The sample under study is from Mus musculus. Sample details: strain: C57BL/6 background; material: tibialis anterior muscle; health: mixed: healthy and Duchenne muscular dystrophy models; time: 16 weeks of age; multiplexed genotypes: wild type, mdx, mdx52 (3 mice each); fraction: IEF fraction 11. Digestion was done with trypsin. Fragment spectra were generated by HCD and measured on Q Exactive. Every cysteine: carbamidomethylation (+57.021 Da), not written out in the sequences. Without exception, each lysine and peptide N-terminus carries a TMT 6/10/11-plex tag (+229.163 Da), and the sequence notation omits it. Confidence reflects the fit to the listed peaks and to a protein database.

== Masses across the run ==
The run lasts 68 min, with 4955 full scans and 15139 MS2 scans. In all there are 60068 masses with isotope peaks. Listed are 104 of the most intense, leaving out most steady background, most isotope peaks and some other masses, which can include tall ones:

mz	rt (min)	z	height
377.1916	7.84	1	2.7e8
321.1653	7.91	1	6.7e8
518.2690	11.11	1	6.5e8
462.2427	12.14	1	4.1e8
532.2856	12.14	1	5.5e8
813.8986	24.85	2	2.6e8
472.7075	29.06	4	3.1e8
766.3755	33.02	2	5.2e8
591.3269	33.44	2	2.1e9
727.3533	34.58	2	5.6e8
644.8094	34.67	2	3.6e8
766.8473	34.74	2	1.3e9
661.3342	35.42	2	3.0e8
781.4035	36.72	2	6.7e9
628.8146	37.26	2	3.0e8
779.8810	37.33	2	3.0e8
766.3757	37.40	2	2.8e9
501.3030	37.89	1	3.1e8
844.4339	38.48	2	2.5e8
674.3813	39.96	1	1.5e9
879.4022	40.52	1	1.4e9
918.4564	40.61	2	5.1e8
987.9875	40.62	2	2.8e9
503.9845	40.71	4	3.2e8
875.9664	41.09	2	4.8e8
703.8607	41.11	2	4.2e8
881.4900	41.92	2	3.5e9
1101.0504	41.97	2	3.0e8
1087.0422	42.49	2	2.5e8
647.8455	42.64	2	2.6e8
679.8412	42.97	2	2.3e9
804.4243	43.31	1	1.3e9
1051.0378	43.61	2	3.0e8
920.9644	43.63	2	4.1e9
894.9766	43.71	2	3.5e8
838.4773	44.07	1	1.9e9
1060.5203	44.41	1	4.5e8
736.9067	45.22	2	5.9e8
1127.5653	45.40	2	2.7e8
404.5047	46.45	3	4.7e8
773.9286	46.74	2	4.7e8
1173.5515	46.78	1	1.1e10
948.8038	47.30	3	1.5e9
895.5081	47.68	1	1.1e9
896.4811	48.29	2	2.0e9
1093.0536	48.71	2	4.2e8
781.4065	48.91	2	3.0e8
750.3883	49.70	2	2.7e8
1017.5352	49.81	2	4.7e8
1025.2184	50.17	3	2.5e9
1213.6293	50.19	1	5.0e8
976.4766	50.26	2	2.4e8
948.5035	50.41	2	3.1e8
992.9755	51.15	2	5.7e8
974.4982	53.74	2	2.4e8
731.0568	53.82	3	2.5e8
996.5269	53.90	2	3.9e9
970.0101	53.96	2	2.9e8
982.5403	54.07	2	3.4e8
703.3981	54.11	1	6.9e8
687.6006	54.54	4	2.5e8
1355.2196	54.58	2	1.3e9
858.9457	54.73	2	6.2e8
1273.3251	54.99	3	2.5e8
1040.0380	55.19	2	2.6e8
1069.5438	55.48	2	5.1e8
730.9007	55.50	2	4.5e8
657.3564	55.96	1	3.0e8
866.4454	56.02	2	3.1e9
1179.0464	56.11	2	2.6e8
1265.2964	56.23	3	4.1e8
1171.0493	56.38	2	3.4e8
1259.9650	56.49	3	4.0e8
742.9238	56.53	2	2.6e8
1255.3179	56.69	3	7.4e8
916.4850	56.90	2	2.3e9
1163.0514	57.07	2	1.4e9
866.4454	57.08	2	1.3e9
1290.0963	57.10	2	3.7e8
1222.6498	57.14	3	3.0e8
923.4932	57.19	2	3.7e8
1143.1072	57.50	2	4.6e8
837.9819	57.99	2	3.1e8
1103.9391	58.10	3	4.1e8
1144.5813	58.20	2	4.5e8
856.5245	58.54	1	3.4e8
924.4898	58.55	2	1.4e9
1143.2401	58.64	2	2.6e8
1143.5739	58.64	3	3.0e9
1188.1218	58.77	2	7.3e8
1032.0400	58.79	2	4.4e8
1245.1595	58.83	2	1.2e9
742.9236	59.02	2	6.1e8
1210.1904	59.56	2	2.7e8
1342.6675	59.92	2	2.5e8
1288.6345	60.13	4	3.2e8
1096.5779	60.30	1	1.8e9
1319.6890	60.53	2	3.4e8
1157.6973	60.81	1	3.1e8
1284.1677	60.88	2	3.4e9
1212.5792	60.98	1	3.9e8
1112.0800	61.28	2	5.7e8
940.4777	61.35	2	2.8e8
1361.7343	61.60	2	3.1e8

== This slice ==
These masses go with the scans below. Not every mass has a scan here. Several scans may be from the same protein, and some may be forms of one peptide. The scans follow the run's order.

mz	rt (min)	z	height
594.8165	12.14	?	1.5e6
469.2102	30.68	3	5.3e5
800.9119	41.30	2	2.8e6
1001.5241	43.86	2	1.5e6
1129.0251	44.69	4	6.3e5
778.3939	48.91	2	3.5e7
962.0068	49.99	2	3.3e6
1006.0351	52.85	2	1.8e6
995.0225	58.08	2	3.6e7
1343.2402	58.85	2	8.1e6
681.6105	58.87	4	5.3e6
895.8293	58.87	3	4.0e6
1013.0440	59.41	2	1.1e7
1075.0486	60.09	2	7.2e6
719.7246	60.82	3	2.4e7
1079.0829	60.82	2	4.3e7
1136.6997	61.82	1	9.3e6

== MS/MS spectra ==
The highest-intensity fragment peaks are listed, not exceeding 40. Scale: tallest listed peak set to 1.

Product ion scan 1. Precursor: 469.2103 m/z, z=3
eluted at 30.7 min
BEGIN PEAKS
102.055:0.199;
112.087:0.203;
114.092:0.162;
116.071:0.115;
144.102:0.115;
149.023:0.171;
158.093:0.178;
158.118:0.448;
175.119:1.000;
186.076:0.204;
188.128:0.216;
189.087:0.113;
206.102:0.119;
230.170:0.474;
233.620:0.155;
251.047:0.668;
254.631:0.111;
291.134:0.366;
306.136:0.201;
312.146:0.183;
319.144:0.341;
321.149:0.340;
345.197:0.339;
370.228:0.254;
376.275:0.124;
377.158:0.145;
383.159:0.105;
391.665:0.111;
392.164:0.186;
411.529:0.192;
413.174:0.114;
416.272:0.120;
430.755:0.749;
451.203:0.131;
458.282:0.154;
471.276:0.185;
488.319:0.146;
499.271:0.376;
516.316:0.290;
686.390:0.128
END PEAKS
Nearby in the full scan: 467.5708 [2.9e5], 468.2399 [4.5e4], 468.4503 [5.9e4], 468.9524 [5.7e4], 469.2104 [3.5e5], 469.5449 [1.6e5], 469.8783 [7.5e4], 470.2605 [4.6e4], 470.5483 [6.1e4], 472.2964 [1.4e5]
Best match: M[+15.9949]GESDDSILR and a calcium ion in place of two protons (+37.947 Da), position not fixed by the fragments
Estimated confidence: very low, 35%
From: Small ribosomal subunit protein eS21 (Rps21, Q9CQR2), if the peptide is right
Peak labels: 102.06 = imm. E; 112.09 = imm. R-17; 158.09 = y1-17; 175.12 = y1; 230.17 = whole tag; 312.15 = y5-18^2; 321.15 = y5^2; 370.23 = b2-64; 413.17 = y7-18^2; 488.32 = y4; 499.27 = b3-64

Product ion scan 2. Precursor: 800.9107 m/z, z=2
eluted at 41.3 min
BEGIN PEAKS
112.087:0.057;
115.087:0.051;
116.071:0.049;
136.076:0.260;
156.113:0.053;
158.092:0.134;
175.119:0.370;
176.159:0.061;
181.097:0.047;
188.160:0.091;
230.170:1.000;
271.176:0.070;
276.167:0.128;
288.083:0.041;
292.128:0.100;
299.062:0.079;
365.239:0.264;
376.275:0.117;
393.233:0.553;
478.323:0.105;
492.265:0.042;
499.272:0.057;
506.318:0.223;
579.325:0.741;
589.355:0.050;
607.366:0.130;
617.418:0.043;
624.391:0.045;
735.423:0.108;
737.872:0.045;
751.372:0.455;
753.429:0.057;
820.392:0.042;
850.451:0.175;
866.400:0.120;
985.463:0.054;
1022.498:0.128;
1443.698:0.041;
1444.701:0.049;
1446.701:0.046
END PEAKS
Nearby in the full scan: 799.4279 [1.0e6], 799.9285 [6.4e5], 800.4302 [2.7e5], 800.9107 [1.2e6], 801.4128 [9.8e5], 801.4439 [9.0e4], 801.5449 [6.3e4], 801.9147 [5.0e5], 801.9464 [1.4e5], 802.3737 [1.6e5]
Best match: YITQN[+0.9840]GDYQLR
Estimated confidence: very high, 99%
From: AP-1 complex subunit mu-1 (Ap1m1, P35585)
Peak labels: 112.09 = imm. R-17; 136.08 = imm. Y; 158.09 = y1-17; 175.12 = y1; 230.17 = whole tag; 271.18 = y2-17; 288.08 = internal N[+0.9840]GD; 292.13 = internal YQ; 365.24 = a1; 393.23 = b1; 478.32 = a2; 506.32 = b2; 579.33 = y4; 589.36 = b3-18; 607.37 = b3; 735.42 = b4; 751.37 = y6; 850.45 = b5; 866.40 = y7; 1022.50 = b7

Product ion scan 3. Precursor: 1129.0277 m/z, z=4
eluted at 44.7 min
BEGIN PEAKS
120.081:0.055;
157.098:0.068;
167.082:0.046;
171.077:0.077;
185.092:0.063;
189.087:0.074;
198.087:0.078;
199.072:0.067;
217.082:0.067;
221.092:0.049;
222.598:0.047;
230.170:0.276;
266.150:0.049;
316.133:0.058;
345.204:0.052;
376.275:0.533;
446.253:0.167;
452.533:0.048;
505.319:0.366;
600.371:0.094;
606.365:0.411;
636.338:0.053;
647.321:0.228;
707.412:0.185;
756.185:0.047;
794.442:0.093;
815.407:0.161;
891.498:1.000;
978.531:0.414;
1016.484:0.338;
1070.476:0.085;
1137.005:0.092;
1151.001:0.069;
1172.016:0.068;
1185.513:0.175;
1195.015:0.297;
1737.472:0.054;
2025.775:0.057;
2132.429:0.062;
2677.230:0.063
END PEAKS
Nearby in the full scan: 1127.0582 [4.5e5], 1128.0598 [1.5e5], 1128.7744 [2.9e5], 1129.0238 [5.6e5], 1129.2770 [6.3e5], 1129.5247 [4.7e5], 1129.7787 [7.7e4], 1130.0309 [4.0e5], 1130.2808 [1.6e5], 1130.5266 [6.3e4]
Best match: SSNEPAVFSEDDEERESYSPAM[+15.9949]TSVSEQSLSPSTTEK selected as M+1
Estimated confidence: moderate, 75%
Other candidates: SSNEPAVFSEDDEERESYSP[+15.9949]AMTSVSEQSLSPSTTEK selected as M+1 [very low, 10%]
From: Cardiomyopathy-associated protein 5 (Cmya5, Q70KF4)
Peak labels, assuming the first: 120.08 = imm. F; 157.10 = internal SP-28; 167.08 = internal SP-18; 171.08 = internal TS-18; 185.09 = internal SP; 189.09 = internal TS; 199.07 = internal SE-18; 217.08 = internal SE; 230.17 = whole tag; 316.13 = internal PAM[+15.9949]; 345.20 = y4-18^2; 376.28 = y1; 446.25 = y6^2; 505.32 = y2; 606.37 = y3; 647.32 = b4; 707.41 = y4; 794.44 = y5; 815.41 = b6; 891.50 = y6; 978.53 = y7; 1151.00 = b18^2; 1185.51 = b19-18^2

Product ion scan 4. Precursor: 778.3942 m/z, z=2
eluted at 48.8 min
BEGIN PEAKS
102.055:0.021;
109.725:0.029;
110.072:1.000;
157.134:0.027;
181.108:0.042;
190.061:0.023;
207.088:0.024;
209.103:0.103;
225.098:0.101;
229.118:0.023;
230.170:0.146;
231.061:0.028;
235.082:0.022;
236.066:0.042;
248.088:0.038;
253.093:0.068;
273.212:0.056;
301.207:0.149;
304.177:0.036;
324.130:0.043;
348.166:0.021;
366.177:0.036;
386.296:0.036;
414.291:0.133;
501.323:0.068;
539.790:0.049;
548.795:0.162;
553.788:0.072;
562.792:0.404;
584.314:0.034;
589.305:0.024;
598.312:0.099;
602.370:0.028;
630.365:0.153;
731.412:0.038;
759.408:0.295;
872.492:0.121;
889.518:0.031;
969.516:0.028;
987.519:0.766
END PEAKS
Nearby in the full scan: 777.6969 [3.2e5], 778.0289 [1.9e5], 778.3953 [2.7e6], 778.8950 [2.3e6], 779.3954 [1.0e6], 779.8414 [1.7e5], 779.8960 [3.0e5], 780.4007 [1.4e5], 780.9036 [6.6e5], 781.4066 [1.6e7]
Best match: AISEELDHALND
Estimated confidence: very high, 99%
From: Tropomyosin alpha-1 chain (Tpm1, P58771)
Peak labels: 102.06 = imm. E; 110.07 = imm. H; 181.11 = internal HA-28; 209.10 = internal HA; 225.10 = internal DH-28; 229.12 = internal LD; 230.17 = whole tag; 231.06 = y2-17; 248.09 = y2; 253.09 = internal DH; 273.21 = a1; 301.21 = b1; 324.13 = internal DHA; 366.18 = internal LDH; 386.30 = a2; 414.29 = b2; 501.32 = b3; 553.79 = b8-18^2; 562.79 = b8^2; 589.31 = b9-18^2; 598.31 = b9^2; 602.37 = a4; 630.37 = b4; 731.41 = a5; 759.41 = b5; 872.49 = b6; 969.52 = b7-18; 987.52 = b7

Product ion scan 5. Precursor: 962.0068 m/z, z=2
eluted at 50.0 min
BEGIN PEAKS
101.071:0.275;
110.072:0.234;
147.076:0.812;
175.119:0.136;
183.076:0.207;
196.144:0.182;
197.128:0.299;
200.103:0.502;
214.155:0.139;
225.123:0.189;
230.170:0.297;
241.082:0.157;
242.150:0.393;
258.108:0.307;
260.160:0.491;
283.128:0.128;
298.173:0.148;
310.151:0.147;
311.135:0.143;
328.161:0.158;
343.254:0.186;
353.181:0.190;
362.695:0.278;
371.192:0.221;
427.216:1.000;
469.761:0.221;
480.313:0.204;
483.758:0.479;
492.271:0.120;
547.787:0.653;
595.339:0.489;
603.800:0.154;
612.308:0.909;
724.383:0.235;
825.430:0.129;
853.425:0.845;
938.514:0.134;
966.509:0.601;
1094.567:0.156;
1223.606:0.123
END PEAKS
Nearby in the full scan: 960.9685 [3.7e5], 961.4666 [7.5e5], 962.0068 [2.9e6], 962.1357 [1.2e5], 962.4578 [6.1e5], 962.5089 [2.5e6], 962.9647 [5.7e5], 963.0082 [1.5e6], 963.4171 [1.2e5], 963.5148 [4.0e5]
Best match: LHDEEIQELQAQIQ
Estimated confidence: very high, 99%
From: Vimentin (Vim, P20152)
Peak labels: 101.07 = imm. Q; 110.07 = imm. H; 147.08 = y1; 200.10 = internal QA; 230.17 = whole tag; 242.15 = y2-18; 258.11 = internal QE; 260.16 = y2; 328.16 = internal QAQ; 343.25 = b1; 371.19 = y3-17; 480.31 = b2; 547.79 = b7^2; 595.34 = b3; 603.80 = b8-17^2; 612.31 = b8^2; 724.38 = b4; 825.43 = a5; 853.43 = b5; 938.51 = a6; 966.51 = b6; 1094.57 = b7; 1223.61 = b8

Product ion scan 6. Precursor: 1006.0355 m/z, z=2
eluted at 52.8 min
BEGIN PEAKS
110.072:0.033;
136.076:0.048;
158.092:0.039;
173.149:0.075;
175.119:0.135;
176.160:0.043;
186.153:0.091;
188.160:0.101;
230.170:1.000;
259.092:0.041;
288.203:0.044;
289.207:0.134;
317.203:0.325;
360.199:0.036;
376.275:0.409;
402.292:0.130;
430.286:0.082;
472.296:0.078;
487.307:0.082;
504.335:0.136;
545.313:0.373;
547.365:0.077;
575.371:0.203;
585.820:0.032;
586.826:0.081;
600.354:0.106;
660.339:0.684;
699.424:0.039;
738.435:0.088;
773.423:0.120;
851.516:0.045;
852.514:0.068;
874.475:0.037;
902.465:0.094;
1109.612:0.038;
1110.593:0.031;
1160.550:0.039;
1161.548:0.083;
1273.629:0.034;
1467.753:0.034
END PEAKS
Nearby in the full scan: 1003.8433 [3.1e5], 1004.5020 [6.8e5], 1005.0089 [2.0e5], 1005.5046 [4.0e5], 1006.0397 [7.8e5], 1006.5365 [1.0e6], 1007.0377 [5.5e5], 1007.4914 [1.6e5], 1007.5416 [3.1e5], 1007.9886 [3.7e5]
Best match: none found

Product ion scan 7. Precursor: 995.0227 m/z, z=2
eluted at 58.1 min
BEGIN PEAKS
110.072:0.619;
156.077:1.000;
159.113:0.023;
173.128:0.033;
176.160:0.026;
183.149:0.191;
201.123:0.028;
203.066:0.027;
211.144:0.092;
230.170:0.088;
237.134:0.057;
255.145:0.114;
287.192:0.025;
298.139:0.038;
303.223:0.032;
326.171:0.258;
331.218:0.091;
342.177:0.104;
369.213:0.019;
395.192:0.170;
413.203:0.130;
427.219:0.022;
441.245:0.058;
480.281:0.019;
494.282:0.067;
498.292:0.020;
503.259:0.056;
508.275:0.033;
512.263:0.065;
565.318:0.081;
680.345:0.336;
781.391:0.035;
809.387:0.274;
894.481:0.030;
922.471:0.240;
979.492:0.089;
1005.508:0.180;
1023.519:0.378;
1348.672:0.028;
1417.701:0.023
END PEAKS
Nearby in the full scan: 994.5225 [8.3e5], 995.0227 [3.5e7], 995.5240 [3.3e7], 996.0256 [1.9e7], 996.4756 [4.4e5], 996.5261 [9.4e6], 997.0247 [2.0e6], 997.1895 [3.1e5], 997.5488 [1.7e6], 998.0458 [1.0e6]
Best match: TYADELTPIDSIVSVH
Estimated confidence: very high, 99%
From: NADH dehydrogenase [ubiquinone] iron-sulfur protein 3, mitochondrial (Ndufs3, Q9DCT2)
Peak labels: 110.07 = imm. H; 156.08 = y1; 173.13 = internal SI-28; 183.15 = internal PI-28; 201.12 = internal SI; 203.07 = internal DS; 211.14 = internal PI; 230.17 = whole tag; 237.13 = y2-18; 255.15 = y2; 303.22 = a1; 326.17 = internal PID; 331.22 = b1; 342.18 = y3; 413.20 = internal PIDS; 427.22 = internal TPID; 441.25 = y4; 494.28 = b2; 565.32 = b3; 680.35 = b4; 781.39 = a5; 809.39 = b5; 894.48 = a6; 922.47 = b6; 1005.51 = b7-18; 1023.52 = b7; 1348.67 = b10; 1417.70 = b11-18

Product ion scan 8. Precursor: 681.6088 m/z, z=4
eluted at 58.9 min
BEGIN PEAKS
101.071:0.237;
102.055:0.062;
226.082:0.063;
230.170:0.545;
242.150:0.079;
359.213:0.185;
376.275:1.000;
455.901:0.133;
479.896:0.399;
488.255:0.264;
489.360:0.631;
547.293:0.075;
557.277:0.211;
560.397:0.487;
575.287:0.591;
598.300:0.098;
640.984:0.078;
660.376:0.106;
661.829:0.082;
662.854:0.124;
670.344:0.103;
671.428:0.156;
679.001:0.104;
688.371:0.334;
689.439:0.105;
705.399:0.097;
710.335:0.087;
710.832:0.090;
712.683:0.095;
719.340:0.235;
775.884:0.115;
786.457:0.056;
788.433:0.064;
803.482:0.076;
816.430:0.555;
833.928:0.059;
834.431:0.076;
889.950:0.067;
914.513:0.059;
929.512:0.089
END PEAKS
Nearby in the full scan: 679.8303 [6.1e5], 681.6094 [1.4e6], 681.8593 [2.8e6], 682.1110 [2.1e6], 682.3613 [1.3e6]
Best match: EESLQIQVQDILEQNEALK with a calcium ion in place of two protons (+37.947 Da); the site is not settled
Estimated confidence: high, 90%
From: Kinectin (Ktn1, Q61595)
Peak labels: 101.07 = imm. Q; 102.06 = imm. E; 230.17 = whole tag; 242.15 = internal LQ; 359.21 = b1; 376.28 = y1; 488.26 = b2; 489.36 = y2; 547.29 = a3; 557.28 = b3-18; 560.40 = y3; 575.29 = b3; 660.38 = a4; 671.43 = y4-18; 688.37 = b4; 689.44 = y4; 775.88 = y11-17^2; 786.46 = y5-17; 788.43 = a5; 803.48 = y5; 816.43 = b5; 833.93 = y12^2; 834.43 = y12^2 13C; 914.51 = y6-17; 929.51 = b6

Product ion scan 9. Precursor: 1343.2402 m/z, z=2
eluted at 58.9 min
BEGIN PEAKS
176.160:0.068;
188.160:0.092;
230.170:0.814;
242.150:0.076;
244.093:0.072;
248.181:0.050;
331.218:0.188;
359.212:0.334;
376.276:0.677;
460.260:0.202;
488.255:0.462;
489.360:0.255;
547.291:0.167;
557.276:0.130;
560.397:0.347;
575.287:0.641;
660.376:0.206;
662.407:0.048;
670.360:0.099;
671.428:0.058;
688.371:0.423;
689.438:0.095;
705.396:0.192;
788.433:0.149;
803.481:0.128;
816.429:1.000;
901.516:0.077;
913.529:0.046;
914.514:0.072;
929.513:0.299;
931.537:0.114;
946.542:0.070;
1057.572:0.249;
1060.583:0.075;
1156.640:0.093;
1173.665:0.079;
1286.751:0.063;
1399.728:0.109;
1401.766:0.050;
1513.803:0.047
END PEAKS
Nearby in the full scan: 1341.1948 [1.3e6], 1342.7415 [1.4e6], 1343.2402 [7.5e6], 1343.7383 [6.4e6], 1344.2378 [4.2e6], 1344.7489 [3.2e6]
Compared with scan 8, this peptide measures about 37.94 Da lighter. Recurring here: that scan's b4, b5, b6, y1, y2, y3, y4 and y5.
Best match: EESLQIQVQDILEQNEALK
Estimated confidence: very high, 99%
From: Kinectin (Ktn1, Q61595)
Peak labels: 230.17 = whole tag; 242.15 = internal LQ; 244.09 = internal QD; 331.22 = a1; 359.21 = b1; 376.28 = y1; 460.26 = a2; 488.26 = b2; 489.36 = y2; 547.29 = a3; 557.28 = b3-18; 560.40 = y3; 575.29 = b3; 660.38 = a4; 670.36 = b4-18; 671.43 = y4-18; 688.37 = b4; 689.44 = y4; 788.43 = a5; 803.48 = y5; 816.43 = b5; 901.52 = a6; 913.53 = y6-18; 914.51 = y6-17; 929.51 = b6; 931.54 = y6; 1057.57 = b7; 1060.58 = y7; 1156.64 = b8; 1173.67 = y8; 1286.75 = y9; 1399.73 = b10; 1401.77 = y10

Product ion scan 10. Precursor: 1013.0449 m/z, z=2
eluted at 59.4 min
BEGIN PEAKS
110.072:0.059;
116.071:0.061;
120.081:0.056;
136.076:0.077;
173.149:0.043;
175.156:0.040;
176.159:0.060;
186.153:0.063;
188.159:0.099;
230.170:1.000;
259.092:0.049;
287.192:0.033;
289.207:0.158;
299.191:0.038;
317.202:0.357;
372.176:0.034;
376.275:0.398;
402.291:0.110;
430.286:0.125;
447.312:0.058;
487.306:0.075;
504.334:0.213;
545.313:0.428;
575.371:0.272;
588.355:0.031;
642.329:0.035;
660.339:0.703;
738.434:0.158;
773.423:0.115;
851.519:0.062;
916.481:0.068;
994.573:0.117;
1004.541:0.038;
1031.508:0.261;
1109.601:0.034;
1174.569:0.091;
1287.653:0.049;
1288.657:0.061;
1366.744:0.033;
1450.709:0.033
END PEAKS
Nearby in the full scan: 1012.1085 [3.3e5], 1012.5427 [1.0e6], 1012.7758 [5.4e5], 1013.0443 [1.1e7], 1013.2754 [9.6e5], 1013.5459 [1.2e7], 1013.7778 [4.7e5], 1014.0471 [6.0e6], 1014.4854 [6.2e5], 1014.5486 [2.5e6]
Best match: SIDDLE[+14.0157]DE[+14.0157]LYAQK
Estimated confidence: high, 90%
From: Tropomyosin alpha-1 chain (Tpm1, P58771)
Peak labels: 136.08 = imm. Y; 230.17 = whole tag; 259.09 = internal E[+14.0157]D; 289.21 = a1; 317.20 = b1; 372.18 = internal DLE[+14.0157]; 376.28 = y1; 402.29 = a2; 430.29 = b2; 487.31 = y2-17; 504.33 = y2; 545.31 = b3; 575.37 = y3; 642.33 = b4-18; 660.34 = b4; 738.43 = y4; 773.42 = b5; 851.52 = y5; 916.48 = b6; 994.57 = y6; 1031.51 = b7; 1109.60 = y7; 1174.57 = b8; 1287.65 = b9; 1288.66 = b9 13C; 1450.71 = b10

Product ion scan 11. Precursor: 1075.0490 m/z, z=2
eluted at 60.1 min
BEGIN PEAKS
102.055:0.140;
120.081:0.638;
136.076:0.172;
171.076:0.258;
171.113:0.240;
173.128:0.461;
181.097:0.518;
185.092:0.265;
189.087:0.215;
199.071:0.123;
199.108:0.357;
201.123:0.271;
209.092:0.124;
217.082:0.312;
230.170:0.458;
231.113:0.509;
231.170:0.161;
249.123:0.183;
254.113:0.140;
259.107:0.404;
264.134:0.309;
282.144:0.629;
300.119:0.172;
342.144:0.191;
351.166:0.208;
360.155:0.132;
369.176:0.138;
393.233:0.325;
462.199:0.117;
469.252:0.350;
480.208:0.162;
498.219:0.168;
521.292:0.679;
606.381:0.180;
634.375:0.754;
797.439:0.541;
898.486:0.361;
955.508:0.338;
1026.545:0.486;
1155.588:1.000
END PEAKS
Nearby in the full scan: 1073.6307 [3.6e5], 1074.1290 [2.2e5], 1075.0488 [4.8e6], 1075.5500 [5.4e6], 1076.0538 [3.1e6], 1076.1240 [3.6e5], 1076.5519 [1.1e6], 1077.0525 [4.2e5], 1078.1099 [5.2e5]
Best match: YQLYTGAEPTTSEFTVL
Estimated confidence: very high, 99%
From: Isoform 2 of Sarcalumenin (Srl, Q7TQ48-1) (or a close relative)
Peak labels: 102.06 = imm. E; 120.08 = imm. F; 136.08 = imm. Y; 171.08 = internal TS-18; 171.11 = internal PT-28; 173.13 = internal TV-28; 181.10 = internal PT-18; 189.09 = internal TS; 199.07 = internal SE-18; 199.11 = internal PT; 201.12 = internal TV; 217.08 = internal SE; 230.17 = whole tag; 231.11 = internal FT-18; 231.17 = y2; 249.12 = internal FT; 393.23 = b1; 521.29 = b2; 606.38 = a3; 634.38 = b3; 797.44 = b4; 898.49 = b5; 955.51 = b6; 1026.55 = b7; 1155.59 = b8

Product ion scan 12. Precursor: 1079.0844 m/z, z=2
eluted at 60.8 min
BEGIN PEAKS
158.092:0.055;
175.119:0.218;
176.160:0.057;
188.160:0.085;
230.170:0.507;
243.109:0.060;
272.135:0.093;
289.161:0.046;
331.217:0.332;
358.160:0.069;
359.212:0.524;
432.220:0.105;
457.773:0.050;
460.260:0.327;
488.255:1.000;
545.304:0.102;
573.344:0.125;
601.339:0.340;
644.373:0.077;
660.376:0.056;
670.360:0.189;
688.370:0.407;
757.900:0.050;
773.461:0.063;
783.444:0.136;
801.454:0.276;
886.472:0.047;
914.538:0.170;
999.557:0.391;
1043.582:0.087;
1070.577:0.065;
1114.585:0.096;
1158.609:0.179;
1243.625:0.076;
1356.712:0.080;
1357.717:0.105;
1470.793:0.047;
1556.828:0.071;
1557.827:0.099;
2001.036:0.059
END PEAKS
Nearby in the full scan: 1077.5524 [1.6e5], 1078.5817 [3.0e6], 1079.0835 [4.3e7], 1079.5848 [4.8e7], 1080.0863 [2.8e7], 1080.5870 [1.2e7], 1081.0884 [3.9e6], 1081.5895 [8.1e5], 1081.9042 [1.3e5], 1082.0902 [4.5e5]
Best match: EEISLLEDLNQVIE[+14.0157]NR
Estimated confidence: high, 90%
From: Isoform 2 of Sarcalumenin (Srl, Q7TQ48-1) (or a close relative)
Peak labels: 158.09 = y1-17; 175.12 = y1; 230.17 = whole tag; 243.11 = internal NQ; 272.14 = y2-17; 289.16 = y2; 331.22 = a1; 358.16 = internal LED; 359.21 = b1; 432.22 = y3; 460.26 = a2; 488.26 = b2; 545.30 = y4; 573.34 = a3; 601.34 = b3; 644.37 = y5; 660.38 = a4; 670.36 = b4-18; 688.37 = b4; 773.46 = a5; 783.44 = b5-18; 801.45 = b5; 886.47 = y7; 914.54 = b6; 999.56 = y8; 1043.58 = b7; 1070.58 = p-17^2; 1114.59 = y9; 1158.61 = b8; 1243.63 = y10; 1356.71 = y11; 1357.72 = y11 13C; 1556.83 = y13; 1557.83 = y13 13C

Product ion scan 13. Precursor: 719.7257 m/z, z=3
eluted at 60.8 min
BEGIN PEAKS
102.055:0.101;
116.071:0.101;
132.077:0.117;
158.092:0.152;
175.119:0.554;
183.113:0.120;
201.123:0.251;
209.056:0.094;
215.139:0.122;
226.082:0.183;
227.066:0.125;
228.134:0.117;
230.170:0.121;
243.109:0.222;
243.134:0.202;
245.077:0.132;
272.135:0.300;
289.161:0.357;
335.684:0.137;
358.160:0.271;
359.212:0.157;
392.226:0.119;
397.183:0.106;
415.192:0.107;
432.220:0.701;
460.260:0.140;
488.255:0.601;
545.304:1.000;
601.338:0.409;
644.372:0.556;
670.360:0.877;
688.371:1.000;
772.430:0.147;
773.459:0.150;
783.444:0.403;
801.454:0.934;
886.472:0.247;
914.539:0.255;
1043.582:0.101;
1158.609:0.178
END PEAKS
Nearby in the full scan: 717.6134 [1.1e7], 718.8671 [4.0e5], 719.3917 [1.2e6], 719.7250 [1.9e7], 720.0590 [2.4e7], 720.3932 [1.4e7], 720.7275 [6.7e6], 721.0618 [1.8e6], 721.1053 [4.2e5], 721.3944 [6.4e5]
Same neutral mass as scan 12, in a different charge state and at about the same time. Recurring here: that scan's b7, b8, y1, y2, y3, y4, y5 and y7.
Best match: EEISLLEDLNQVIE[+14.0157]NR
Estimated confidence: high, 90%
From: Isoform 2 of Sarcalumenin (Srl, Q7TQ48-1) (or a close relative)
Peak labels: 102.06 = imm. E; 158.09 = y1-17; 175.12 = y1; 183.11 = internal IS-18; 201.12 = internal IS; 215.14 = internal EI-28; 227.07 = internal ED-18; 228.13 = internal LN; 230.17 = whole tag; 243.11 = internal NQ; 243.13 = internal EI; 245.08 = internal ED; 272.14 = y2-17; 289.16 = y2; 358.16 = internal LED; 359.21 = b1; 415.19 = y3-17; 432.22 = y3; 460.26 = a2; 488.26 = b2; 545.30 = y4; 601.34 = b3; 644.37 = y5; 670.36 = b4-18; 688.37 = b4; 772.43 = y6; 773.46 = a5; 783.44 = b5-18; 801.45 = b5; 886.47 = y7; 914.54 = b6; 1043.58 = b7; 1158.61 = b8

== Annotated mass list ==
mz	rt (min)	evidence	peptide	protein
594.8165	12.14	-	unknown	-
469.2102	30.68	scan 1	M[+15.9949]GESDDSILR + a calcium ion in place of two protons (+37.947 Da) (site open) (only a guess)	Rps21, if the peptide is right
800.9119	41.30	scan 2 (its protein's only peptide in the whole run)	YITQN[+0.9840]GDYQLR	Ap1m1 (rests on one peptide)
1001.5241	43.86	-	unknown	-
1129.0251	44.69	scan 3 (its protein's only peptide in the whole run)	SSNEPAVFSEDDEERESYSPAM[+15.9949]TSVSEQSLSPSTTEK selected as M+1 (site uncertain)	Cmya5 (rests on one peptide)
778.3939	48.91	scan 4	AISEELDHALND	Tpm1
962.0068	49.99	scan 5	LHDEEIQELQAQIQ	Vim
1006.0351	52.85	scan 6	unknown	-
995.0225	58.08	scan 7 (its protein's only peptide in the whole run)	TYADELTPIDSIVSVH	Ndufs3 (rests on one peptide)
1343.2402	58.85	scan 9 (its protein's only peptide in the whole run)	EESLQIQVQDILEQNEALK	Ktn1 (rests on one peptide)
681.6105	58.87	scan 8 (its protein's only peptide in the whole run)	EESLQIQVQDILEQNEALK, carrying a calcium ion in place of two protons (+37.947 Da) at an undetermined site	Ktn1 (rests on one peptide)
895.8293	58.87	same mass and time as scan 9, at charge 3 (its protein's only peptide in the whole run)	EESLQIQVQDILEQNEALK	Ktn1 (rests on one peptide)
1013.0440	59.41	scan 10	SIDDLE[+14.0157]DE[+14.0157]LYAQK	Tpm1
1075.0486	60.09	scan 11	YQLYTGAEPTTSEFTVL	Srl (or a close relative)
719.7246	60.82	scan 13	EEISLLEDLNQVIE[+14.0157]NR	Srl (or a close relative)
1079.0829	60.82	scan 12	EEISLLEDLNQVIE[+14.0157]NR	Srl (or a close relative)
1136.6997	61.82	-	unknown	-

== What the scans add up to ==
- Scans 4 and 10: 2 peptides of Tropomyosin alpha-1 chain (Tpm1, P58771). These scans cover residues 252-264 and 269-280 of its 284 residues.
- Scans 11, 12 and 13: 2 peptides of Isoform 2 of Sarcalumenin (Srl, Q7TQ48-1). These scans cover residues 558-574 and 747-762 of its 910 residues. Each could also come from a close relative.